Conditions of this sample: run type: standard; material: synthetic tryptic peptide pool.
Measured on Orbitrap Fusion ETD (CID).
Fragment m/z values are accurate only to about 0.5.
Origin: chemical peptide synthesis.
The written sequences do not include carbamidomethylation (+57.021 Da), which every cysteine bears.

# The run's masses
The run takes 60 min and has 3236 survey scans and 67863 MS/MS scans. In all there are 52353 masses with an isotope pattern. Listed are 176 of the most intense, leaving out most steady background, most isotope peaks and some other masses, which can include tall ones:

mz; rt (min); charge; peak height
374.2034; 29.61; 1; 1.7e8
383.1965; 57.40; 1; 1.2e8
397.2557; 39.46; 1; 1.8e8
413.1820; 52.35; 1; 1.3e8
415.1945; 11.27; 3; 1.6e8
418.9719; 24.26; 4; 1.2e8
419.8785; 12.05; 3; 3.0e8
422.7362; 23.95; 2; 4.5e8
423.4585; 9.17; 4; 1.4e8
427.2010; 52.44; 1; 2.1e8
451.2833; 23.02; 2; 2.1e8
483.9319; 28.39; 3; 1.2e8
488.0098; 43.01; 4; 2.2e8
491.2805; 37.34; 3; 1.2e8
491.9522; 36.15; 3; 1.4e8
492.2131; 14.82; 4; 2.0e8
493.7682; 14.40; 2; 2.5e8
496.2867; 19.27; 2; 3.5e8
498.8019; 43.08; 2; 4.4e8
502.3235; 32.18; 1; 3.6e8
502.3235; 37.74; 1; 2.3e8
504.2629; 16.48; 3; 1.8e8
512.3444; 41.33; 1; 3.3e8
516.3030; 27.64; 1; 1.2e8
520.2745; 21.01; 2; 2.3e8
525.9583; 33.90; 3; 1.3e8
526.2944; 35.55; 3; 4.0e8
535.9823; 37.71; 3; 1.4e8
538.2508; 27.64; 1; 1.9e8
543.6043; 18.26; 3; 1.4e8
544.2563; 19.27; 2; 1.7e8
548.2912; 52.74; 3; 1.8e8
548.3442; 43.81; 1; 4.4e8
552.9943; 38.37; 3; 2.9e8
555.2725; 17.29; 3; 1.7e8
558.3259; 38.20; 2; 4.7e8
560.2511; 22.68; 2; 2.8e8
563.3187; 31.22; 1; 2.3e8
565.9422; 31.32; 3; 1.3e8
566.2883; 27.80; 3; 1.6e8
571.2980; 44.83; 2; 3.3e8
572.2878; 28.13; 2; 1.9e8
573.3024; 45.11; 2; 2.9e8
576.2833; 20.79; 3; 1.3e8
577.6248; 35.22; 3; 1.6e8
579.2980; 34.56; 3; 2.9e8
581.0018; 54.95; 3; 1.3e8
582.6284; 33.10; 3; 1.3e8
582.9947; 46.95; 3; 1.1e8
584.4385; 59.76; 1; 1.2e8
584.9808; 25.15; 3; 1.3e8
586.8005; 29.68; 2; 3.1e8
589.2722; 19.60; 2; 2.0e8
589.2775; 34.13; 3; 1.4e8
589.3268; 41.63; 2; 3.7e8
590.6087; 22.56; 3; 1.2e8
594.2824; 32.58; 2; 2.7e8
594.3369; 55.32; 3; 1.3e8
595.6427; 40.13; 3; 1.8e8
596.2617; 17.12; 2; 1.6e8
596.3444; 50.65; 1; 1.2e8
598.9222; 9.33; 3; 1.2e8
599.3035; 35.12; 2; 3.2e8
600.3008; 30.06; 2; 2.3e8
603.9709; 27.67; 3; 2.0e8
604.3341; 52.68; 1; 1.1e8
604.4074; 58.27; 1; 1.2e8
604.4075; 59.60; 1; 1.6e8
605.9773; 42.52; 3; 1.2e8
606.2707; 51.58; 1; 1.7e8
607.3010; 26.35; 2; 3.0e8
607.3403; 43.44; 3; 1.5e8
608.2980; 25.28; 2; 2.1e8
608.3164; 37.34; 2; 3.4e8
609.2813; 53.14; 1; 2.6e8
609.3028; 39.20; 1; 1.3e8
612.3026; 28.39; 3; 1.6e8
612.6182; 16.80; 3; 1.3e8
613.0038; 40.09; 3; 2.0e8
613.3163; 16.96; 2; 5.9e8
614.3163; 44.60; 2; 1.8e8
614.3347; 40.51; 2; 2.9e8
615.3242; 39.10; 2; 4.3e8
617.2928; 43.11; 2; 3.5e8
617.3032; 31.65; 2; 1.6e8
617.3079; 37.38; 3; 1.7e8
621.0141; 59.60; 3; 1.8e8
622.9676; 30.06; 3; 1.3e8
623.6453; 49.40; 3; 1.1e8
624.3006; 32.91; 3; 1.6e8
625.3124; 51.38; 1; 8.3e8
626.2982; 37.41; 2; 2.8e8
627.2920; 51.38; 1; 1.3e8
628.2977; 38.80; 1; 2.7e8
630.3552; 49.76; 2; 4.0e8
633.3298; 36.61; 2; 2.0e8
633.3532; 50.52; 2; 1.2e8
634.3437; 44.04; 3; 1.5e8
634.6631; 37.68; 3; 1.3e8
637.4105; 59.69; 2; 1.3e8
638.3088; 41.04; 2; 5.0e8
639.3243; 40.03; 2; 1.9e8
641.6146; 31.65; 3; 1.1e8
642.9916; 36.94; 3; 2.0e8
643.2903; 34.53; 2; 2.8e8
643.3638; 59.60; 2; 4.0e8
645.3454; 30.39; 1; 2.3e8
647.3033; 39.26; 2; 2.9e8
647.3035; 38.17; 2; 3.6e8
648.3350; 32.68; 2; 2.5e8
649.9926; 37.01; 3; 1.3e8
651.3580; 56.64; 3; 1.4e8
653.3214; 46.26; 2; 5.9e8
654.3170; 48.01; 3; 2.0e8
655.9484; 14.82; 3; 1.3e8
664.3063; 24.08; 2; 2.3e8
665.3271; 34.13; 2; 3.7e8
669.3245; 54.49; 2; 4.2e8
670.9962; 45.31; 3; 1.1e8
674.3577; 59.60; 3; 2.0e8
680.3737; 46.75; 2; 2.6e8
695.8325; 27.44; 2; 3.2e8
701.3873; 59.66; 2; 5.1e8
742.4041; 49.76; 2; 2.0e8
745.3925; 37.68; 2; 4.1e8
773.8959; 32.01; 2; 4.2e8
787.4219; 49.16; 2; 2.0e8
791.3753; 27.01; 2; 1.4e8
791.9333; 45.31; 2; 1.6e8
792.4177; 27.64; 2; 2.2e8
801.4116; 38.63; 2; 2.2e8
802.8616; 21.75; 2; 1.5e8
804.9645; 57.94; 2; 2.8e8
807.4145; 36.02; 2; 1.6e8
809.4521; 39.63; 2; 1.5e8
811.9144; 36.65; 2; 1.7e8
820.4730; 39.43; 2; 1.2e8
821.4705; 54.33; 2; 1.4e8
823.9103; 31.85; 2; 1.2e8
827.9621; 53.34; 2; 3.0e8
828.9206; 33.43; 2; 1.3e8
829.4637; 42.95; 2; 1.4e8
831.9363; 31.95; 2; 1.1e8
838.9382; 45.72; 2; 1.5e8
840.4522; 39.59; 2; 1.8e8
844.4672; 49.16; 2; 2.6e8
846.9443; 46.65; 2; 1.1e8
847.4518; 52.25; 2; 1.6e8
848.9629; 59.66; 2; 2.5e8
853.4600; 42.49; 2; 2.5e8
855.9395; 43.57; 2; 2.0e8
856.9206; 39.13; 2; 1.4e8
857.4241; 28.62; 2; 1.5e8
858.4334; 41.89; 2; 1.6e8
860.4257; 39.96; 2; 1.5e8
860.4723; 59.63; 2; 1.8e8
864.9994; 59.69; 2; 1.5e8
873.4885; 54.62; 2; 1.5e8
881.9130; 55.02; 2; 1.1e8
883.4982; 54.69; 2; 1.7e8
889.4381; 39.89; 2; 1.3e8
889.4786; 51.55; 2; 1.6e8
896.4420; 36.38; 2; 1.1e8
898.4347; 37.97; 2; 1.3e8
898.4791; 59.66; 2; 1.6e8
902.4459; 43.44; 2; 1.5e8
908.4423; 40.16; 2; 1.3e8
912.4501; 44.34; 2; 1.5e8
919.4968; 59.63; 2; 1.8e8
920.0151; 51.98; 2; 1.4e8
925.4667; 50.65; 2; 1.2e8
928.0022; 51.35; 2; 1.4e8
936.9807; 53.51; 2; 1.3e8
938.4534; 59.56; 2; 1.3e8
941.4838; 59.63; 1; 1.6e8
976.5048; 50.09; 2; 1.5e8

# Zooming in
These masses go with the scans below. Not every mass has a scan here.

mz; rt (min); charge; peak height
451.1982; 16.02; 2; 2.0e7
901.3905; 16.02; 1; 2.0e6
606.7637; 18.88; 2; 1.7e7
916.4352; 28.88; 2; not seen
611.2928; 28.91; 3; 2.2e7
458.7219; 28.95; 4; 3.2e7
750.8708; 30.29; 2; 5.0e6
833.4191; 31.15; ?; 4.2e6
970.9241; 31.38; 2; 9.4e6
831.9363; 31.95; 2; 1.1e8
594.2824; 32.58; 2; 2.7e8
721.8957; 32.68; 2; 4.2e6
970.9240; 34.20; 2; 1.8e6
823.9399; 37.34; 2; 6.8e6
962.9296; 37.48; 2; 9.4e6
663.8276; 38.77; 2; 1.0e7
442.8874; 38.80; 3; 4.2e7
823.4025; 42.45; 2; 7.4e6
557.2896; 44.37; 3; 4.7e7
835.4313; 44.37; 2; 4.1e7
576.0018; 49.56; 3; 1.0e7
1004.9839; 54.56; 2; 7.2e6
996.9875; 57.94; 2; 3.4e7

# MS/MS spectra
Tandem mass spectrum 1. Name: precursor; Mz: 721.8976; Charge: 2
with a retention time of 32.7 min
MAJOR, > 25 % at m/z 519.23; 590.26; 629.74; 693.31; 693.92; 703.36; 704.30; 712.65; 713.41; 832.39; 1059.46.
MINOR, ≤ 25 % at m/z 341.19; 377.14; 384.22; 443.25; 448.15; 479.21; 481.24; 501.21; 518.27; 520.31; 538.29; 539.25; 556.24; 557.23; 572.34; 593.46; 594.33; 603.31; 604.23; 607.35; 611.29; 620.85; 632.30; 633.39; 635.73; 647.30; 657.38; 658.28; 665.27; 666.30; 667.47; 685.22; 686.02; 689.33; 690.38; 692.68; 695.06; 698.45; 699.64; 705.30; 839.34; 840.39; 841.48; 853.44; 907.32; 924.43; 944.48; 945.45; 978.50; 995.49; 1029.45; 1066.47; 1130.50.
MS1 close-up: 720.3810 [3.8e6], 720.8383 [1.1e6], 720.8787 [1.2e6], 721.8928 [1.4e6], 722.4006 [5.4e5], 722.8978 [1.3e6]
Assignments: 377.14 y3, 448.15 y4, 519.23 y5, 590.26 y6, 703.36 y7, 832.39 y8, 945.45 y9, 1059.46 y10, 1130.50 y11, 629.74 y12^2+, 665.27 y13^2+, 384.22 b4, 611.29 b6, 853.44 b8, 924.43 b9, 995.49 b10, 1066.47 b11, 501.21 y5-18, 481.24 b5-17, 594.33 b6-17, 978.50 b10-17, 712.65 p-18^2+, 520.31 y5 M+1
Possible identities:
  LAQANLELAAATEK (confidence 0.99)

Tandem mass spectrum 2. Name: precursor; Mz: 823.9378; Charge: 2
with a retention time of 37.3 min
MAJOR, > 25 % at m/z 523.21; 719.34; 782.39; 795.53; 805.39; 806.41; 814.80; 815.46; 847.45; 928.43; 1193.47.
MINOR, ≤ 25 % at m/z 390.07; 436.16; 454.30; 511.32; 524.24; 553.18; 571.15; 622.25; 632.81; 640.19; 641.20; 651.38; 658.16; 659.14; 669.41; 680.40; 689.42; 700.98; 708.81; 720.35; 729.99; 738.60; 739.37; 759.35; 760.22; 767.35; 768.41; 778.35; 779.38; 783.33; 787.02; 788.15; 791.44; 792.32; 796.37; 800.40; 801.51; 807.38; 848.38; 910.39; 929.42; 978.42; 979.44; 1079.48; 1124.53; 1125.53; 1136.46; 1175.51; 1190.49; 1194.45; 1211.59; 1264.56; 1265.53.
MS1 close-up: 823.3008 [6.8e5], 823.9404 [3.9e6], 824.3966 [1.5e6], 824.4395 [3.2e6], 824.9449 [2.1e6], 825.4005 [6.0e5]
Assignments: 436.16 y3, 523.21 y4, 622.25 y5, 719.34 y6, 847.45 y7, 978.42 y8, 1079.48 y9, 1136.46 y10, 1193.47 y11, 1264.56 y12, 632.81 y12^2+, 689.42 y13^2+, 454.30 b5, 511.32 b6, 669.41 b8, 800.40 b9, 928.43 b10, 1124.53 b12, 1211.59 b13, 1175.51 y11-18, 680.40 y13-18^2+, 729.99 y14-18^2+, 779.38 y15-18^2+, 651.38 b8-18, 782.39 b9-18, 910.39 b10-18, 814.80 p-18^2+, 524.24 y4 M+1, 720.35 y6 M+1, 783.33 b9-18 M+1, 801.51 b9 M+1, 848.38 y7 M+1, 929.42 b10 M+1, 979.44 y8 M+1, 1125.53 b12 M+1, 1194.45 y11 M+1, 1265.53 y12 M+1
Possible identities:
  AVVIAGGTMQPVSNFR (confidence 0.99)

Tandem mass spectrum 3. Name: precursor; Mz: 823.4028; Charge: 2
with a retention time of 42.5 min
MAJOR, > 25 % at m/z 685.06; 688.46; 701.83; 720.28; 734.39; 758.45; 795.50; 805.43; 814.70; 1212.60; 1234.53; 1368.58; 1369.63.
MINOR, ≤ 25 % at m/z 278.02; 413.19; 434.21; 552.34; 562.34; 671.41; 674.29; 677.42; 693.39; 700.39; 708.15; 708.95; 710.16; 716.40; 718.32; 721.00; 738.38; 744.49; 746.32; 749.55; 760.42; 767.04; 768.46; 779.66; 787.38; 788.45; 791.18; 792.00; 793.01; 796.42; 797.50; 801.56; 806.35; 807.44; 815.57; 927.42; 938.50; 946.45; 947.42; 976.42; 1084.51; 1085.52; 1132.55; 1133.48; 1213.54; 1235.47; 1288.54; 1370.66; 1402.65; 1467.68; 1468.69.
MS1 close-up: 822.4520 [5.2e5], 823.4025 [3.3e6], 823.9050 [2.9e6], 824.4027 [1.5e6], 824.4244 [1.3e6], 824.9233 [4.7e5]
Assignments: 278.02 y2, 434.21 y4, 562.34 y6, 718.32 y7, 946.45 y9, 1132.55 y10, 700.39 b6, 1084.51 b9, 1212.60 b11, 1368.58 b13, 685.06 b13^2+, 1467.68 b14, 734.39 b14^2+, 814.70 p-18^2+, 947.42 y9 M+1, 1085.52 b9 M+1, 1213.54 b11 M+1, 1369.63 b13 M+1, 1468.69 b14 M+1
Possible identities:
  VLDDAWDLRGAGVVC (confidence 0.99)

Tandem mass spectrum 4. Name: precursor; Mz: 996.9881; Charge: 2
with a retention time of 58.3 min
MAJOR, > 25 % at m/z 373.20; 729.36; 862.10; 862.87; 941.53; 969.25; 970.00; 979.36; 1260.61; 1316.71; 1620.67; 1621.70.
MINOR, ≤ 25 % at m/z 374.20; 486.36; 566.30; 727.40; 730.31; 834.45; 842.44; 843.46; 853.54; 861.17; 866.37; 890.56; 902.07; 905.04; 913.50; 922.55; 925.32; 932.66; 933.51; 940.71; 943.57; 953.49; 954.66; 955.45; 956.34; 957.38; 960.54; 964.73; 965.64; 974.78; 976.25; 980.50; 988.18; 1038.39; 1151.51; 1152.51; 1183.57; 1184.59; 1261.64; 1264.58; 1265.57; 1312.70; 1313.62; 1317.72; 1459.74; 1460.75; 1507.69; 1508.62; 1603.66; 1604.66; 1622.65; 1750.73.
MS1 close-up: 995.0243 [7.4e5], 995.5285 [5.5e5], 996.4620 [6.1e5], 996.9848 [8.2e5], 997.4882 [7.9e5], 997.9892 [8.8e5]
Assignments: 373.20 y3, 486.36 y4, 729.36 y6, 842.44 y7, 955.45 y8, 1183.57 y10, 1312.70 y11, 1459.74 y12, 925.32 b7, 1038.39 b8, 1151.51 b9, 1264.58 b10, 1507.69 b12, 1620.67 b13, 1603.66 b13-17, 988.18 p-18^2+, 374.20 y3 M+1, 730.31 y6 M+1, 843.46 y7 M+1, 956.34 y8 M+1, 1152.51 b9 M+1, 1184.59 y10 M+1, 1265.57 b10 M+1, 1313.62 y11 M+1, 1460.75 y12 M+1, 1508.62 b12 M+1, 1604.66 b13-17 M+1, 1621.70 b13 M+1
Possible identities:
  CEMLFEDLLLNEIPEK (confidence 0.99)

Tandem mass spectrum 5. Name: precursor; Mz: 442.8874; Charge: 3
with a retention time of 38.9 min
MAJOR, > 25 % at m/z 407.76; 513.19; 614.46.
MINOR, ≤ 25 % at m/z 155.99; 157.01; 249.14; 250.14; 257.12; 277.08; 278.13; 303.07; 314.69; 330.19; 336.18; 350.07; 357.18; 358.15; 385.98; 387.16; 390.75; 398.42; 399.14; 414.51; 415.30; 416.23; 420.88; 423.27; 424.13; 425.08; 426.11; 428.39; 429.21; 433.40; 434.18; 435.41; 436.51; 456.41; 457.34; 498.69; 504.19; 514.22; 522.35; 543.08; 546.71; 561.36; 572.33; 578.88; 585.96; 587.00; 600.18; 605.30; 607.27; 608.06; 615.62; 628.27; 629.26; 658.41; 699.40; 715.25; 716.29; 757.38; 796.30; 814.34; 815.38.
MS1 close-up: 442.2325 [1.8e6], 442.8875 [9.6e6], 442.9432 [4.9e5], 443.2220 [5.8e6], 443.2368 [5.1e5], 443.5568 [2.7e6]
Assignments: 155.99 y1, 303.07 y2, 513.19 y4, 257.12 y4^2+, 628.27 y5, 314.69 y5^2+, 585.96 y9^2+, 614.46 y10^2+, 157.01 b2, 814.34 b7, 407.76 b7^2+, 277.08 b5-18^2+ or b5-17^2+, 514.22 y4 M+1, 629.26 y5 M+1, 815.38 b7 M+1
Possible identities:
  VGYHLEDPLFH (confidence 0.99)

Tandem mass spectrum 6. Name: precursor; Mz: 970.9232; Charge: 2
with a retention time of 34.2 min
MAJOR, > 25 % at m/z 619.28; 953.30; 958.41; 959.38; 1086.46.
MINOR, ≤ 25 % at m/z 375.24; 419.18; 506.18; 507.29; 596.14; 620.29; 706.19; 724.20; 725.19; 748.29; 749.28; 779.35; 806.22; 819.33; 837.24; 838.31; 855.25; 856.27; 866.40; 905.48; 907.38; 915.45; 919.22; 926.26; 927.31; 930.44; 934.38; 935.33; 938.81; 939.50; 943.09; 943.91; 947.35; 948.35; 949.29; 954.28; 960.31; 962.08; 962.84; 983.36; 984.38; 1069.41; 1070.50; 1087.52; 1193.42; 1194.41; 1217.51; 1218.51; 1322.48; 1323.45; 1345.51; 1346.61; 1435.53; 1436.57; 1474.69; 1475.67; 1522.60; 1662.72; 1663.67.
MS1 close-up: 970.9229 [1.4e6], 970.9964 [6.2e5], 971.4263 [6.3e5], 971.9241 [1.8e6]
Assignments: 419.18 y3, 506.18 y4, 619.28 y5, 748.29 y6, 958.41 y8, 1086.46 y9, 1217.51 y10, 1345.51 y11, 1474.69 y12, 1662.72 y14, 905.48 y15^2+, 596.14 b5, 724.20 b6, 855.25 b7, 983.36 b8, 1193.42 b10, 1322.48 b11, 1435.53 b12, 1522.60 b13, 1069.41 y9-17, 779.35 y13-18^2+, 706.19 b6-18, 837.24 b7-18, 838.31 b7-17, 962.08 p-18^2+, 507.29 y4 M+1, 620.29 y5 M+1, 749.28 y6 M+1, 856.27 b7 M+1, 959.38 y8 M+1, 984.38 b8 M+1, 1070.50 y9-17 M+1, 1087.52 y9 M+1, 1194.41 b10 M+1, 1218.51 y10 M+1, 1346.61 y11 M+1, 1436.57 b12 M+1, 1475.67 y12 M+1, 1663.67 y14 M+1
Possible identities:
  MM[+15.9949]STEQMQPLELSEDR (confidence 0.85)
  M[+15.9949]MSTEQMQPLELSEDR (confidence 0.15)

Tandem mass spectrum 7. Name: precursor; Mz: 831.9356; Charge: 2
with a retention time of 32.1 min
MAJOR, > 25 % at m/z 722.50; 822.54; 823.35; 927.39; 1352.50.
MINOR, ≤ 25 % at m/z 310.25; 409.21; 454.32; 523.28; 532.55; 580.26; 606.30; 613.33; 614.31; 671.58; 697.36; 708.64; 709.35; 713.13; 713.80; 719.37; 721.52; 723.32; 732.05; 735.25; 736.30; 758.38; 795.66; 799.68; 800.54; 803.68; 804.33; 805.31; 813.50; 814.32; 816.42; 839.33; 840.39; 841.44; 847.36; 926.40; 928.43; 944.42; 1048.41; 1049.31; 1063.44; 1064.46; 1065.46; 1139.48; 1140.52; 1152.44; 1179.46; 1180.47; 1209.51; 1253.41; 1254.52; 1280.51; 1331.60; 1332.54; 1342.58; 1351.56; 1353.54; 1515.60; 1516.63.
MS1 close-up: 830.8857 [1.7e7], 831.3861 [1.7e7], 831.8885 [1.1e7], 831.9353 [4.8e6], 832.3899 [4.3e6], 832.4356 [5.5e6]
Relative to scan 2, this peptide measures about 16.00 Da heavier. Recurring here: scan 2's b5, y4, y6 and y7. Moved by the same mass: scan 2's b9 to 816.42, b10 to 944.42, b12 to 1140.52, y10 to 1152.44, y11 to 1209.51.
Assignments: 523.28 y4, 719.37 y6, 847.36 y7, 1152.44 y10, 1209.51 y11, 1280.51 y12, 697.36 y13^2+, 454.32 b5, 816.42 b9, 944.42 b10, 1140.52 b12, 926.40 b10-18, 927.39 b10-17, 822.54 p-18^2+, 928.43 b10-17 M+1
Possible identities:
  AVVIAGGTM[+15.9949]QPVSNFR (confidence 0.90)

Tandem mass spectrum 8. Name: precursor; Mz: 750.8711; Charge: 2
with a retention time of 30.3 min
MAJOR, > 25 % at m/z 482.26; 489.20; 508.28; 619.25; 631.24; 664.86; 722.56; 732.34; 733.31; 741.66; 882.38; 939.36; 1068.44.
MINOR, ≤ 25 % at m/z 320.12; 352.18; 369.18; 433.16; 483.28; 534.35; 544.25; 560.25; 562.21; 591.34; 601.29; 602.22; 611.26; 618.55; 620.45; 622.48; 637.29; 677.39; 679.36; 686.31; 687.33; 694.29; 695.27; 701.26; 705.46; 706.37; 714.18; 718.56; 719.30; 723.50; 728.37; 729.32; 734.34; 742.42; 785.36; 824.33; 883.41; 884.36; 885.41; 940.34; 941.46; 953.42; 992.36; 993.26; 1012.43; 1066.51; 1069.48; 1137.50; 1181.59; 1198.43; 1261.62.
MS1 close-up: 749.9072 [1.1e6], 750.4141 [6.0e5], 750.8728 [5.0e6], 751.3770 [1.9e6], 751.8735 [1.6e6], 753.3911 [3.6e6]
Assignments: 489.20 y4, 560.25 y5, 631.24 y6, 728.37 y7, 785.36 y8, 882.38 y9, 939.36 y10, 1068.44 y11, 1181.59 y12, 664.86 y13^2+, 320.12 b3, 433.16 b4, 562.21 b5, 619.25 b6, 1012.43 b11, 1069.48 b12, 1198.43 b13, 544.25 b5-18, 601.29 b6-18, 591.34 y12^2+ or a6, 741.66 p-18^2+, 620.45 b6 M+1, 729.32 y7 M+1, 883.41 y9 M+1, 940.34 y10 M+1
Possible identities:
  TAFLEGPGPAAGEQR (confidence 0.90)

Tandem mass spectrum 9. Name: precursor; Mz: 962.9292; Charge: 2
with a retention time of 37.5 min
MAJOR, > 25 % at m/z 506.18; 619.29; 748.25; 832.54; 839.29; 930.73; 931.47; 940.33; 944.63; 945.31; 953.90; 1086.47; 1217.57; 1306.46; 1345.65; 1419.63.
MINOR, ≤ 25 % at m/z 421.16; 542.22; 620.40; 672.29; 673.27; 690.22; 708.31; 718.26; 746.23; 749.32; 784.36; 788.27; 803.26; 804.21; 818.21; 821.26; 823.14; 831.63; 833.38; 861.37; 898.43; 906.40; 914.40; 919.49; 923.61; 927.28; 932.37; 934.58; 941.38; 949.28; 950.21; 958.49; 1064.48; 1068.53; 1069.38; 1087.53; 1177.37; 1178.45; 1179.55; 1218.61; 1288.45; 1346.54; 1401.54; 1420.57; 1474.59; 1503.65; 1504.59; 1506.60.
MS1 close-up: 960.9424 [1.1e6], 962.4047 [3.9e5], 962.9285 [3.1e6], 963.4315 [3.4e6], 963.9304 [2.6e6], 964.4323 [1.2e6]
Compared with scan 6, this peptide measures about 15.99 Da lighter. Recurring here: scan 6's y4, y5, y6, y8, y9, y10, y11 and y12. Shifted by that mass: scan 6's b6 to 708.31, b7 to 839.29, b10 to 1177.37, b11 to 1306.46, b12 to 1419.63.
Assignments: 506.18 y4, 619.29 y5, 748.25 y6, 861.37 y7, 958.49 y8, 1086.47 y9, 1217.57 y10, 1345.65 y11, 673.27 y11^2+, 1474.59 y12, 708.31 b6, 839.29 b7, 1064.48 b9, 1177.37 b10, 1306.46 b11, 1419.63 b12, 1506.60 b13, 1068.53 y9-18, 690.22 b6-18, 821.26 b7-18, 949.28 b8-18, 1288.45 b11-18, 1401.54 b12-18, 953.90 p-18^2+, 620.40 y5 M+1, 749.32 y6 M+1, 950.21 b8-18 M+1, 1087.53 y9 M+1, 1218.61 y10 M+1, 1346.54 y11 M+1, 1420.57 b12 M+1
Possible identities:
  MMSTEQMQPLELSEDR (confidence 0.99)

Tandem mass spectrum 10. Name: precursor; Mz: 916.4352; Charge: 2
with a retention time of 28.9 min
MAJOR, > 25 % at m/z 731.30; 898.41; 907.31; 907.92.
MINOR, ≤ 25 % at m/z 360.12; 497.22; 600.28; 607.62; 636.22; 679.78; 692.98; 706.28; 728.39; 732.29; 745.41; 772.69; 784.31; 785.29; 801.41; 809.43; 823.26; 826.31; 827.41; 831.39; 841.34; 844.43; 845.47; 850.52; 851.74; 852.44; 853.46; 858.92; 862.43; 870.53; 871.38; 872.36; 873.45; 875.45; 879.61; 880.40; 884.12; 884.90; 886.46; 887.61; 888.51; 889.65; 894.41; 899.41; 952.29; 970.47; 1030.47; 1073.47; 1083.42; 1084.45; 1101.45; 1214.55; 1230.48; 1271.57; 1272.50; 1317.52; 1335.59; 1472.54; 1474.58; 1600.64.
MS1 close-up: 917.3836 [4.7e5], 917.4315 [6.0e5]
Assignments: 360.12 y3, 497.22 y4, 731.30 y6, 844.43 y7, 1030.47 y8, 1214.55 y10, 1271.57 y11, 636.22 y11^2+, 692.98 y12^2+, 801.41 y14^2+, 851.74 y15^2+, 1101.45 b10, 1335.59 b12, 1472.54 b13, 1600.64 b14, 826.31 y7-18, 827.41 y7-17, 600.28 b6-18, 784.31 b8-18, 785.29 b8-17, 970.47 b9-18, 1083.42 b10-18, 1317.52 b12-18, 1073.47 a10, 907.31 p-18^2+, 732.29 y6 M+1, 845.47 y7 M+1, 1272.50 y11 M+1
Possible identities:
  ETGCLGPSWLPHHQGR (confidence 0.99)

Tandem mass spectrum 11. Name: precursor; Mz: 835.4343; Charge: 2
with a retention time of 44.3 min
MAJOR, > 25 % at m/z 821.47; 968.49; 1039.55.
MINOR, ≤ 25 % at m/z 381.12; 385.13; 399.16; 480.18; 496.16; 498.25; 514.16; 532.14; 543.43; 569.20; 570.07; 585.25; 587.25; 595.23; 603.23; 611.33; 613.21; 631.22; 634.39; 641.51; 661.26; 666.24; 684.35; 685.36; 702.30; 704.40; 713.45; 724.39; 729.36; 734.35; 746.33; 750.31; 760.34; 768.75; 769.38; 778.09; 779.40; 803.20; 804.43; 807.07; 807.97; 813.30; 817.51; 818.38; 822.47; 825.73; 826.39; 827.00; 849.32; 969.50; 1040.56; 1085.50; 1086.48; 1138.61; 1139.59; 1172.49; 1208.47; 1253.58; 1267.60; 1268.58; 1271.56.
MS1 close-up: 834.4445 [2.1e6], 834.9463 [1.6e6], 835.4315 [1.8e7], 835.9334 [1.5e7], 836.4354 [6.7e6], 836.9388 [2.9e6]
Assignments: 399.16 y3, 498.25 y4, 611.33 y5, 724.39 y6, 821.47 y7, 968.49 y8, 1039.55 y9, 1138.61 y10, 1267.60 y11, 634.39 y11^2+, 713.45 y13^2+, 778.09 y14^2+, 532.14 b5, 631.22 b6, 702.30 b7, 849.32 b8, 1172.49 b11, 1271.56 b12, 381.12 y3-18, 480.18 y4-18, 385.13 b4-18, 514.16 b5-18, 613.21 b6-18, 1253.58 b12-18, 603.23 a6, 826.39 p-18^2+, 822.47 y7 M+1, 969.50 y8 M+1, 1040.56 y9 M+1, 1139.59 y10 M+1, 1268.58 y11 M+1
Possible identities:
  DEGTEVAFPLLVSHR (confidence 0.99)

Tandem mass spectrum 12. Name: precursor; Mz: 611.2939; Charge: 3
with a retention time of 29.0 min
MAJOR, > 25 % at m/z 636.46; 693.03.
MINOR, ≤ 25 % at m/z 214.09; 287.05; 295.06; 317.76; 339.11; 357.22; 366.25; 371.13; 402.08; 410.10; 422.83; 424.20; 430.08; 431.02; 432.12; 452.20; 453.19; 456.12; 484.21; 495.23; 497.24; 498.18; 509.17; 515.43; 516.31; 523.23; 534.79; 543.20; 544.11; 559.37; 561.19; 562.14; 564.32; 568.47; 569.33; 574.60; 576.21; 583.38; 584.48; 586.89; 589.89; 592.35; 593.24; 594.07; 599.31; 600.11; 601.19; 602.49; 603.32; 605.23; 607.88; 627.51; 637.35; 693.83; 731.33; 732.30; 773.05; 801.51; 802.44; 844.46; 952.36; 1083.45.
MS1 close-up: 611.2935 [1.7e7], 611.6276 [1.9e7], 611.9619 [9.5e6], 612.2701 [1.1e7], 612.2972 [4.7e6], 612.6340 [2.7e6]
Same neutral mass as scan 10, in a different charge state and at about the same time. Recurring here: that scan's y4, y6, y11^2+, y12^2+ and y14^2+.
Assignments: 497.24 y4, 317.76 y5^2+, 731.33 y6, 366.25 y6^2+, 422.83 y7^2+, 559.37 y9^2+, 607.88 y10^2+, 636.46 y11^2+, 693.03 y12^2+, 773.05 y13^2+, 801.51 y14^2+, 561.19 b5, 430.08 b4-18, 543.20 b5-18, 431.02 b4-18 M+1, 544.11 b5-18 M+1, 732.30 y6 M+1
Possible identities:
  ETGCLGPSWLPHHQGR (confidence 0.99)

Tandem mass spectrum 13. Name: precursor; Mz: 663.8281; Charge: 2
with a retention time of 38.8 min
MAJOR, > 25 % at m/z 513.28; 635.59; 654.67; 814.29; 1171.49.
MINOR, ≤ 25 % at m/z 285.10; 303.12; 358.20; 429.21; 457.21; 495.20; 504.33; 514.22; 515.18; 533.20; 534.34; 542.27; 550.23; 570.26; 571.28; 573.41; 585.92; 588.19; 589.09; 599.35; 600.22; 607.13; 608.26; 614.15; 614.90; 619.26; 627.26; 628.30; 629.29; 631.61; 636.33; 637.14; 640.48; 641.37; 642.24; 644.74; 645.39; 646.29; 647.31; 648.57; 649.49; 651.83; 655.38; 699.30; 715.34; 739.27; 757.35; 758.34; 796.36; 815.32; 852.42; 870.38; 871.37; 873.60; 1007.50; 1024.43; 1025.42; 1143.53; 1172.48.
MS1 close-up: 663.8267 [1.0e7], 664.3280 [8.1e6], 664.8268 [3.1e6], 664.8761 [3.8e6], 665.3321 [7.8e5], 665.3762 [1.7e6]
The same neutral mass as scan 5, in a different charge state and at about the same time. The peaks in common include scan 5's b7, y2, y4, y5, y9^2+ and y10^2+.
Assignments: 303.12 y2, 513.28 y4, 628.30 y5, 757.35 y6, 870.38 y7, 1007.50 y8, 504.33 y8^2+, 585.92 y9^2+, 614.15 y10^2+, 457.21 b4, 570.26 b5, 699.30 b6, 814.29 b7, 1024.43 b9, 1171.49 b10, 285.10 y2-18, 495.20 y4-18, 739.27 y6-18, 852.42 y7-18, 796.36 b7-18, 429.21 a4, 542.27 a5, 1143.53 a10, 654.67 p-18^2+, 514.22 y4 M+1, 571.28 b5 M+1, 629.29 y5 M+1, 758.34 y6 M+1, 815.32 b7 M+1, 871.37 y7 M+1, 1025.42 b9 M+1, 1172.48 b10 M+1
Possible identities:
  VGYHLEDPLFH (confidence 0.99)

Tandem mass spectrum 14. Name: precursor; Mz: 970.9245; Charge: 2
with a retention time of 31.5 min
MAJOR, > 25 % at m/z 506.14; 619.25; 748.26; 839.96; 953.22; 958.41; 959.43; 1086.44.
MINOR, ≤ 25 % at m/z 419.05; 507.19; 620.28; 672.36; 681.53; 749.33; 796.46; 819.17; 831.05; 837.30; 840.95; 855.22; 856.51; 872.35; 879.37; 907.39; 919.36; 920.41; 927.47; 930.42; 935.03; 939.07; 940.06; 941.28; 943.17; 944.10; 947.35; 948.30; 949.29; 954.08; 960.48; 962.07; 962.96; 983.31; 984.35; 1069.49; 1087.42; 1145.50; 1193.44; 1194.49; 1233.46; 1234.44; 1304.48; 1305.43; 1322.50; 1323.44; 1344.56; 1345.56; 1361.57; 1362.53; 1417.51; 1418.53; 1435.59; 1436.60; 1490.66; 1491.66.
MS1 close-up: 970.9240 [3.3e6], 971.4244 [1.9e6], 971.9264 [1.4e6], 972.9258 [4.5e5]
The same precursor as scan 6, but 3 min earlier. A modification may sit on another residue here, which would move the fragments between the two sites. The peaks in common include that scan's b11, b12, y3, y4, y5, y6, y8 and y9.
Assignments: 419.05 y3, 506.14 y4, 619.25 y5, 748.26 y6, 958.41 y8, 1086.44 y9, 1233.46 y10, 1361.57 y11, 1490.66 y12, 796.46 y13^2+, 839.96 y14^2+, 855.22 b7, 983.31 b8, 1193.44 b10, 1322.50 b11, 1435.59 b12, 1069.49 y9-17, 1344.56 y11-17, 831.05 y14-18^2+, 837.30 b7-18, 1304.48 b11-18, 1305.43 b11-17, 1417.51 b12-18, 1418.53 b12-17, 962.07 p-18^2+, 507.19 y4 M+1, 620.28 y5 M+1, 749.33 y6 M+1, 959.43 y8 M+1, 984.35 b8 M+1, 1087.42 y9 M+1, 1194.49 b10 M+1, 1234.44 y10 M+1, 1323.44 b11 M+1, 1345.56 y11-17 M+1, 1362.53 y11 M+1, 1436.60 b12 M+1
Possible identities:
  MMSTEQM[+15.9949]QPLELSEDR (confidence 0.99)

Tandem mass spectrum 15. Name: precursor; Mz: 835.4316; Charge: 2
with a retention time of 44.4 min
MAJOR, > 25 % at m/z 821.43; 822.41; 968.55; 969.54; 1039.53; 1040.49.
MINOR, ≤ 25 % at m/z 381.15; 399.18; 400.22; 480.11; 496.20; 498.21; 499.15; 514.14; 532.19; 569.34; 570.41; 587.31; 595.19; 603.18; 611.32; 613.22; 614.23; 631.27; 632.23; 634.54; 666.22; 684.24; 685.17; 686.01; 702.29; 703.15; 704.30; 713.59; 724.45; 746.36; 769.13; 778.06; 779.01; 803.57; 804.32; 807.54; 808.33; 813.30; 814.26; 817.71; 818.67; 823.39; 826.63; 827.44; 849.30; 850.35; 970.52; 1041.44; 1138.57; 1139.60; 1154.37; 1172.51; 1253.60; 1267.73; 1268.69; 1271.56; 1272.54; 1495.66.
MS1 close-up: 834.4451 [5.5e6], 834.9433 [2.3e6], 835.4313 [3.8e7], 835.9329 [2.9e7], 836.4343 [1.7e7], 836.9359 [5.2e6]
Same precursor as scan 11 and at about the same time. Recurring here: that scan's y6, y7, y8, y9, y10, y11, y13^2+ and y14^2+.
Assignments: 399.18 y3, 498.21 y4, 611.32 y5, 724.45 y6, 821.43 y7, 968.55 y8, 1039.53 y9, 1138.57 y10, 1267.73 y11, 713.59 y13^2+, 778.06 y14^2+, 532.19 b5, 631.27 b6, 702.29 b7, 849.30 b8, 1172.51 b11, 1271.56 b12, 1495.66 b14, 381.15 y3-18, 480.11 y4-18, 804.32 y7-17, 514.14 b5-18, 613.22 b6-18, 684.24 b7-18, 1253.60 b12-18, 603.18 a6, 826.63 p-18^2+, 400.22 y3 M+1, 499.15 y4 M+1, 614.23 b6-18 M+1, 632.23 b6 M+1, 703.15 b7 M+1, 822.41 y7 M+1, 850.35 b8 M+1, 969.54 y8 M+1, 1040.49 y9 M+1, 1139.60 y10 M+1, 1268.69 y11 M+1, 1272.54 b12 M+1
Possible identities:
  DEGTEVAFPLLVSHR (confidence 0.99)

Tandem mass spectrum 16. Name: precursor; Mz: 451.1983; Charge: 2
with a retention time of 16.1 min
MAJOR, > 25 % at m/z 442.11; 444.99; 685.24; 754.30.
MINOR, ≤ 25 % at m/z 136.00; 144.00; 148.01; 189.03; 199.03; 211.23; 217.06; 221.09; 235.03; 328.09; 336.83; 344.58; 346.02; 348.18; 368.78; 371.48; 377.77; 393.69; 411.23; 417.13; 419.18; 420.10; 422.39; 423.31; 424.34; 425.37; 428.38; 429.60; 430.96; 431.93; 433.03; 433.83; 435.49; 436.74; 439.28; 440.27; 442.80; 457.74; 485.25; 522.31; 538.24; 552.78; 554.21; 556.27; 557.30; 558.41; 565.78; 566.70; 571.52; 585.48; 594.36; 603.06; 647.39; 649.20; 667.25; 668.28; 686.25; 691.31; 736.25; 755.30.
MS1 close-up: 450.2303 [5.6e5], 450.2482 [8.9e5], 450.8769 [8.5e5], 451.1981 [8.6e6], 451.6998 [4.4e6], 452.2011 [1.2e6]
Assignments: 148.01 y1, 235.03 y2, 348.18 y3, 485.25 y4, 556.27 y5, 685.24 y6, 393.69 y7^2+, 217.06 b2, 346.02 b3, 417.13 b4, 554.21 b5, 667.25 b6, 754.30 b7, 538.24 y5-18, 199.03 b2-18, 328.09 b3-18, 649.20 b6-18, 736.25 b7-18, 189.03 a2, 442.11 p-18^2+, 557.30 y5 M+1, 668.28 b6 M+1, 686.25 y6 M+1, 755.30 b7 M+1
Possible identities:
  DTEAHISE (confidence 0.99)

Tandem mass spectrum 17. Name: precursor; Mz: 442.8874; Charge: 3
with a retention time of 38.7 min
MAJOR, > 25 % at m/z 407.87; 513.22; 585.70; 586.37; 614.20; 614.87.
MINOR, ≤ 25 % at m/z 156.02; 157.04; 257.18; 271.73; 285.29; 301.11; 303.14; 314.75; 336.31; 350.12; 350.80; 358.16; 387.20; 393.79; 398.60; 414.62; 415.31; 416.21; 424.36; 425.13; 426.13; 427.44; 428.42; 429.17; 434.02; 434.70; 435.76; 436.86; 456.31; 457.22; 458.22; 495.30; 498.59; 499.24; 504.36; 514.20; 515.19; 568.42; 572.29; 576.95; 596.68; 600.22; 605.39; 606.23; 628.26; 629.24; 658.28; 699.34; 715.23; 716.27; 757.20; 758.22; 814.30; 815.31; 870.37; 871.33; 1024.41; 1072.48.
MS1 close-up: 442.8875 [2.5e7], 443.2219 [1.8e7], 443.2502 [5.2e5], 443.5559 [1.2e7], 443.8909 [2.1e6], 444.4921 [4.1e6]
The same precursor as scan 5 and at about the same time. Recurring here: scan 5's y1, y2, y4, y4^2+, y5, y5^2+, y9^2+ and y10^2+.
Assignments: 156.02 y1, 303.14 y2, 416.21 y3, 513.22 y4, 257.18 y4^2+, 628.26 y5, 314.75 y5^2+, 757.20 y6, 870.37 y7, 435.76 y7^2+, 585.70 y9^2+, 614.20 y10^2+, 457.22 b4, 699.34 b6, 350.12 b6^2+, 814.30 b7, 407.87 b7^2+, 456.31 b8^2+, 1024.41 b9, 586.37 b10^2+, 429.17 a4, 514.20 y4 M+1, 629.24 y5 M+1, 758.22 y6 M+1, 815.31 b7 M+1, 871.33 y7 M+1
Possible identities:
  VGYHLEDPLFH (confidence 0.99)

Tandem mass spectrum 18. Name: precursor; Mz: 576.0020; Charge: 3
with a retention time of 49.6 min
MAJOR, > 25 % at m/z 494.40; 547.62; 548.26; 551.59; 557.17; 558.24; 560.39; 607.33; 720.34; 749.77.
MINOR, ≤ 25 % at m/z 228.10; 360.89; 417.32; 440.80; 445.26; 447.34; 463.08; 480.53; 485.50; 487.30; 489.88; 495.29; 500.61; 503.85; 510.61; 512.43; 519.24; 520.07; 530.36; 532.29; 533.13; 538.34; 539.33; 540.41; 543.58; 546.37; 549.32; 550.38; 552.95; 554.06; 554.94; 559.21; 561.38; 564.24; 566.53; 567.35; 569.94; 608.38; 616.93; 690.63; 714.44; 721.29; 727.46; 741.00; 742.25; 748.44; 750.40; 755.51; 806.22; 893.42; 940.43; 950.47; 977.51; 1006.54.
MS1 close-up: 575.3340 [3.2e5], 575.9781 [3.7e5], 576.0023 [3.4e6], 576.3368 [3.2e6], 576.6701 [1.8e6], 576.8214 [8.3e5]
Assignments: 494.40 y4, 607.33 y5, 720.34 y6, 360.89 y6^2+, 417.32 y7^2+, 977.51 y9, 714.44 y13^2+, 749.77 y14^2+, 228.10 b2, 893.42 b9, 447.34 b9^2+, 1006.54 b10, 503.85 b10^2+, 560.39 b11^2+, 616.93 b12^2+, 690.63 b13^2+, 741.00 y14-18^2+, 532.29 b5-17, 551.59 b11-18^2+, 495.29 y4 M+1, 608.38 y5 M+1, 721.29 y6 M+1
Possible identities:
  VQALHSLGSLLIFAEK (confidence 0.99)

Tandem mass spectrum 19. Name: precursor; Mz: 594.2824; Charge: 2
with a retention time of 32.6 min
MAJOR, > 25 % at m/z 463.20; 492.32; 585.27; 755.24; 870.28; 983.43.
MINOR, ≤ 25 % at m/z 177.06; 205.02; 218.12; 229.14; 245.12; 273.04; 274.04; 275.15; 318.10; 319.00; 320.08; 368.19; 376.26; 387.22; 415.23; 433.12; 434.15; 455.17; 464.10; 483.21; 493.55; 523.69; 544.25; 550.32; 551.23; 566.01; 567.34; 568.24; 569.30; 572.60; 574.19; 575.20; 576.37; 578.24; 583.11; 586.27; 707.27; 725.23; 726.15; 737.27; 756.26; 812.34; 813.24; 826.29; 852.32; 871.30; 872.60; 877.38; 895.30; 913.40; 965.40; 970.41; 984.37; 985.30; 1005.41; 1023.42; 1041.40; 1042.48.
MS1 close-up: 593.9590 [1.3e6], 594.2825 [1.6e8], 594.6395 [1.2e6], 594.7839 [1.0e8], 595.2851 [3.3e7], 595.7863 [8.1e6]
Assignments: none made
Possible identities: none found

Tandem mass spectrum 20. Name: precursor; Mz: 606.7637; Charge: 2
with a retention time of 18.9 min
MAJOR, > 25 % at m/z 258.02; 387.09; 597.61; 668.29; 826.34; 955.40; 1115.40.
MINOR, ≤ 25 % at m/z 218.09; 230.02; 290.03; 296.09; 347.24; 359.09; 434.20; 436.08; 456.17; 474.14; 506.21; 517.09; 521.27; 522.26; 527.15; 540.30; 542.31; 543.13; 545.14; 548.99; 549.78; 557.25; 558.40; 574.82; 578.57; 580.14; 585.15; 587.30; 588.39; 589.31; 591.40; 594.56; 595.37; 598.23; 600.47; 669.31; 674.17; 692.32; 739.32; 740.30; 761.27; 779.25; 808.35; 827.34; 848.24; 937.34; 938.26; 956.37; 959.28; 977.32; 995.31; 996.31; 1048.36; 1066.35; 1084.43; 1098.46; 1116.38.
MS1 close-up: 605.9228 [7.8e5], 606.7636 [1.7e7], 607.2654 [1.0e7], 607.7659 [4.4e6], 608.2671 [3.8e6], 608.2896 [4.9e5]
Assignments: 218.09 y2, 347.24 y3, 434.20 y4, 521.27 y5, 668.29 y6, 739.32 y7, 826.34 y8, 955.40 y9, 1115.40 y10, 558.40 y10^2+, 258.02 b2, 387.09 b3, 474.14 b4, 545.14 b5, 692.32 b6, 779.25 b7, 995.31 b9, 1066.35 b10, 808.35 y8-18, 937.34 y9-18, 1098.46 y10-17, 456.17 b4-18, 527.15 b5-18, 674.17 b6-18, 761.27 b7-18, 848.24 b8-18, 977.32 b9-18, 1048.36 b10-18, 230.02 a2, 359.09 a3, 597.61 p-18^2+, 522.26 y5 M+1, 669.31 y6 M+1, 740.30 y7 M+1, 827.34 y8 M+1, 938.26 y9-18 M+1, 956.37 y9 M+1, 996.31 b9 M+1, 1116.38 y10 M+1
Possible identities:
  PCESAFSSEAK (confidence 0.99)

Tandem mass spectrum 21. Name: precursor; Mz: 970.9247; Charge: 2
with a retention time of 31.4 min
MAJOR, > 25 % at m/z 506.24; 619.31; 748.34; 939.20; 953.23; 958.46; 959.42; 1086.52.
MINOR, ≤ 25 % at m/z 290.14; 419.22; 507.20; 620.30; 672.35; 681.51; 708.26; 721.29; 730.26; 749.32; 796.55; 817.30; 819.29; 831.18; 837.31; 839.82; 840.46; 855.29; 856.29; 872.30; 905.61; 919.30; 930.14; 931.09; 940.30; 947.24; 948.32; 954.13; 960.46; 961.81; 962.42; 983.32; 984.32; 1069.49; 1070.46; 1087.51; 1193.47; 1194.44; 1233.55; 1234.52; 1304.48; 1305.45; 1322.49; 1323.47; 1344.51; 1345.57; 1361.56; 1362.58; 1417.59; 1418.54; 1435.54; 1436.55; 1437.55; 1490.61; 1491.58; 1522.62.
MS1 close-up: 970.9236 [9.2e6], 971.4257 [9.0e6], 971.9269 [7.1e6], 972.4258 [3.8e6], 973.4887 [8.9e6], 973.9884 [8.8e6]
Same precursor as scan 14 and at about the same time. Shared peaks include scan 14's y6, y8, y9, y10, y11, y12, y13^2+ and y14^2+.
Assignments: 290.14 y2, 419.22 y3, 506.24 y4, 619.31 y5, 748.34 y6, 958.46 y8, 1086.52 y9, 1233.55 y10, 1361.56 y11, 681.51 y11^2+, 1490.61 y12, 796.55 y13^2+, 839.82 y14^2+, 905.61 y15^2+, 708.26 b6, 855.29 b7, 983.32 b8, 1193.47 b10, 1322.49 b11, 1435.54 b12, 1522.62 b13, 730.26 y6-18, 1069.49 y9-17, 1344.51 y11-17, 672.35 y11-18^2+, 837.31 b7-18, 1304.48 b11-18, 1417.59 b12-18, 1418.54 b12-17, 961.81 p-18^2+, 507.20 y4 M+1, 620.30 y5 M+1, 749.32 y6 M+1, 856.29 b7 M+1, 959.42 y8 M+1, 984.32 b8 M+1, 1070.46 y9-17 M+1, 1087.51 y9 M+1, 1194.44 b10 M+1, 1234.52 y10 M+1, 1323.47 b11 M+1, 1345.57 y11-17 M+1, 1362.58 y11 M+1, 1436.55 b12 M+1, 1491.58 y12 M+1
Possible identities:
  MMSTEQM[+15.9949]QPLELSEDR (confidence 0.99)

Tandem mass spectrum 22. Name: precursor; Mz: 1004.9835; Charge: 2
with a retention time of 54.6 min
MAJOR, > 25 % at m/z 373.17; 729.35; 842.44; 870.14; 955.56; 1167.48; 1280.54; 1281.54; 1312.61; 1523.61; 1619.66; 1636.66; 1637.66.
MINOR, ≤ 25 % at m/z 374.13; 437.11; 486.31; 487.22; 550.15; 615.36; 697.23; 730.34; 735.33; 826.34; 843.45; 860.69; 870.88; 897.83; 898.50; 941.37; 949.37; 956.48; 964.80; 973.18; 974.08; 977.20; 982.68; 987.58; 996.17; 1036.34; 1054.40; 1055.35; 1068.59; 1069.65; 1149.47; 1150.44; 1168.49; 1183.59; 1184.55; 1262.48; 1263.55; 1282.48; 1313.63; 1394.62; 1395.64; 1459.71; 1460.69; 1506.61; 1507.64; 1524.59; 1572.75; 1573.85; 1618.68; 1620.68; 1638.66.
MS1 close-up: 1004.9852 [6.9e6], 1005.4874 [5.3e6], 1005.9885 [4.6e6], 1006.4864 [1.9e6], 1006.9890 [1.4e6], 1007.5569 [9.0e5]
Against scan 4, this peptide measures about 15.99 Da heavier. Shared peaks include scan 4's y3, y4, y6, y7, y8, y10, y11 and y12. Shifted by that mass: scan 4's b7 to 941.37, b8 to 1054.40, b9 to 1167.48, b10 to 1280.54, b12 to 1523.61.
Assignments: 373.17 y3, 486.31 y4, 615.36 y5, 729.35 y6, 842.44 y7, 955.56 y8, 1068.59 y9, 1183.59 y10, 1312.61 y11, 1459.71 y12, 1572.75 y13, 860.69 y14^2+, 437.11 b3, 550.15 b4, 697.23 b5, 826.34 b6, 941.37 b7, 1054.40 b8, 1167.48 b9, 1280.54 b10, 1394.62 b11, 1523.61 b12, 1636.66 b13, 1036.34 b8-18, 1149.47 b9-18, 1150.44 b9-17, 1262.48 b10-18, 1506.61 b12-17, 1618.68 b13-18, 1619.66 b13-17, 996.17 p-18^2+, 374.13 y3 M+1, 487.22 y4 M+1, 730.34 y6 M+1, 843.45 y7 M+1, 956.48 y8 M+1, 1055.35 b8 M+1, 1069.65 y9 M+1, 1168.49 b9 M+1, 1184.55 y10 M+1, 1281.54 b10 M+1, 1313.63 y11 M+1, 1395.64 b11 M+1, 1460.69 y12 M+1, 1507.64 b12-17 M+1, 1524.59 b12 M+1, 1573.85 y13 M+1, 1620.68 b13-17 M+1, 1637.66 b13 M+1
Possible identities:
  CEM[+15.9949]LFEDLLLNEIPEK (confidence 0.99)

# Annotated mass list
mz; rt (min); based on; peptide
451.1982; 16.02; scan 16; DTEAHISE
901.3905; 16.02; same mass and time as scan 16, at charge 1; DTEAHISE
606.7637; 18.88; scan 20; PCESAFSSEAK
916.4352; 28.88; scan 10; ETGCLGPSWLPHHQGR
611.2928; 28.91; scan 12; ETGCLGPSWLPHHQGR
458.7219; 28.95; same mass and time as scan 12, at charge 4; ETGCLGPSWLPHHQGR
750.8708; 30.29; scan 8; TAFLEGPGPAAGEQR
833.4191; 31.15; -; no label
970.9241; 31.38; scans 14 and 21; MMSTEQM[+15.9949]QPLELSEDR
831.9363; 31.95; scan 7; AVVIAGGTM[+15.9949]QPVSNFR
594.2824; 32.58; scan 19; no label
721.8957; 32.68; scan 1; LAQANLELAAATEK
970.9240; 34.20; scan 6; MM[+15.9949]STEQMQPLELSEDR (site uncertain)
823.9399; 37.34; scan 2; AVVIAGGTMQPVSNFR
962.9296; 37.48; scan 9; MMSTEQMQPLELSEDR
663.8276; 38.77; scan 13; VGYHLEDPLFH
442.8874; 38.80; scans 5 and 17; VGYHLEDPLFH
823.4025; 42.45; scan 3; VLDDAWDLRGAGVVC
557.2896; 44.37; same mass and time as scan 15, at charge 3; DEGTEVAFPLLVSHR
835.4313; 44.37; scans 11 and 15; DEGTEVAFPLLVSHR
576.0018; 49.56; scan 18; VQALHSLGSLLIFAEK
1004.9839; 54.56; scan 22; CEM[+15.9949]LFEDLLLNEIPEK
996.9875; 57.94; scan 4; CEMLFEDLLLNEIPEK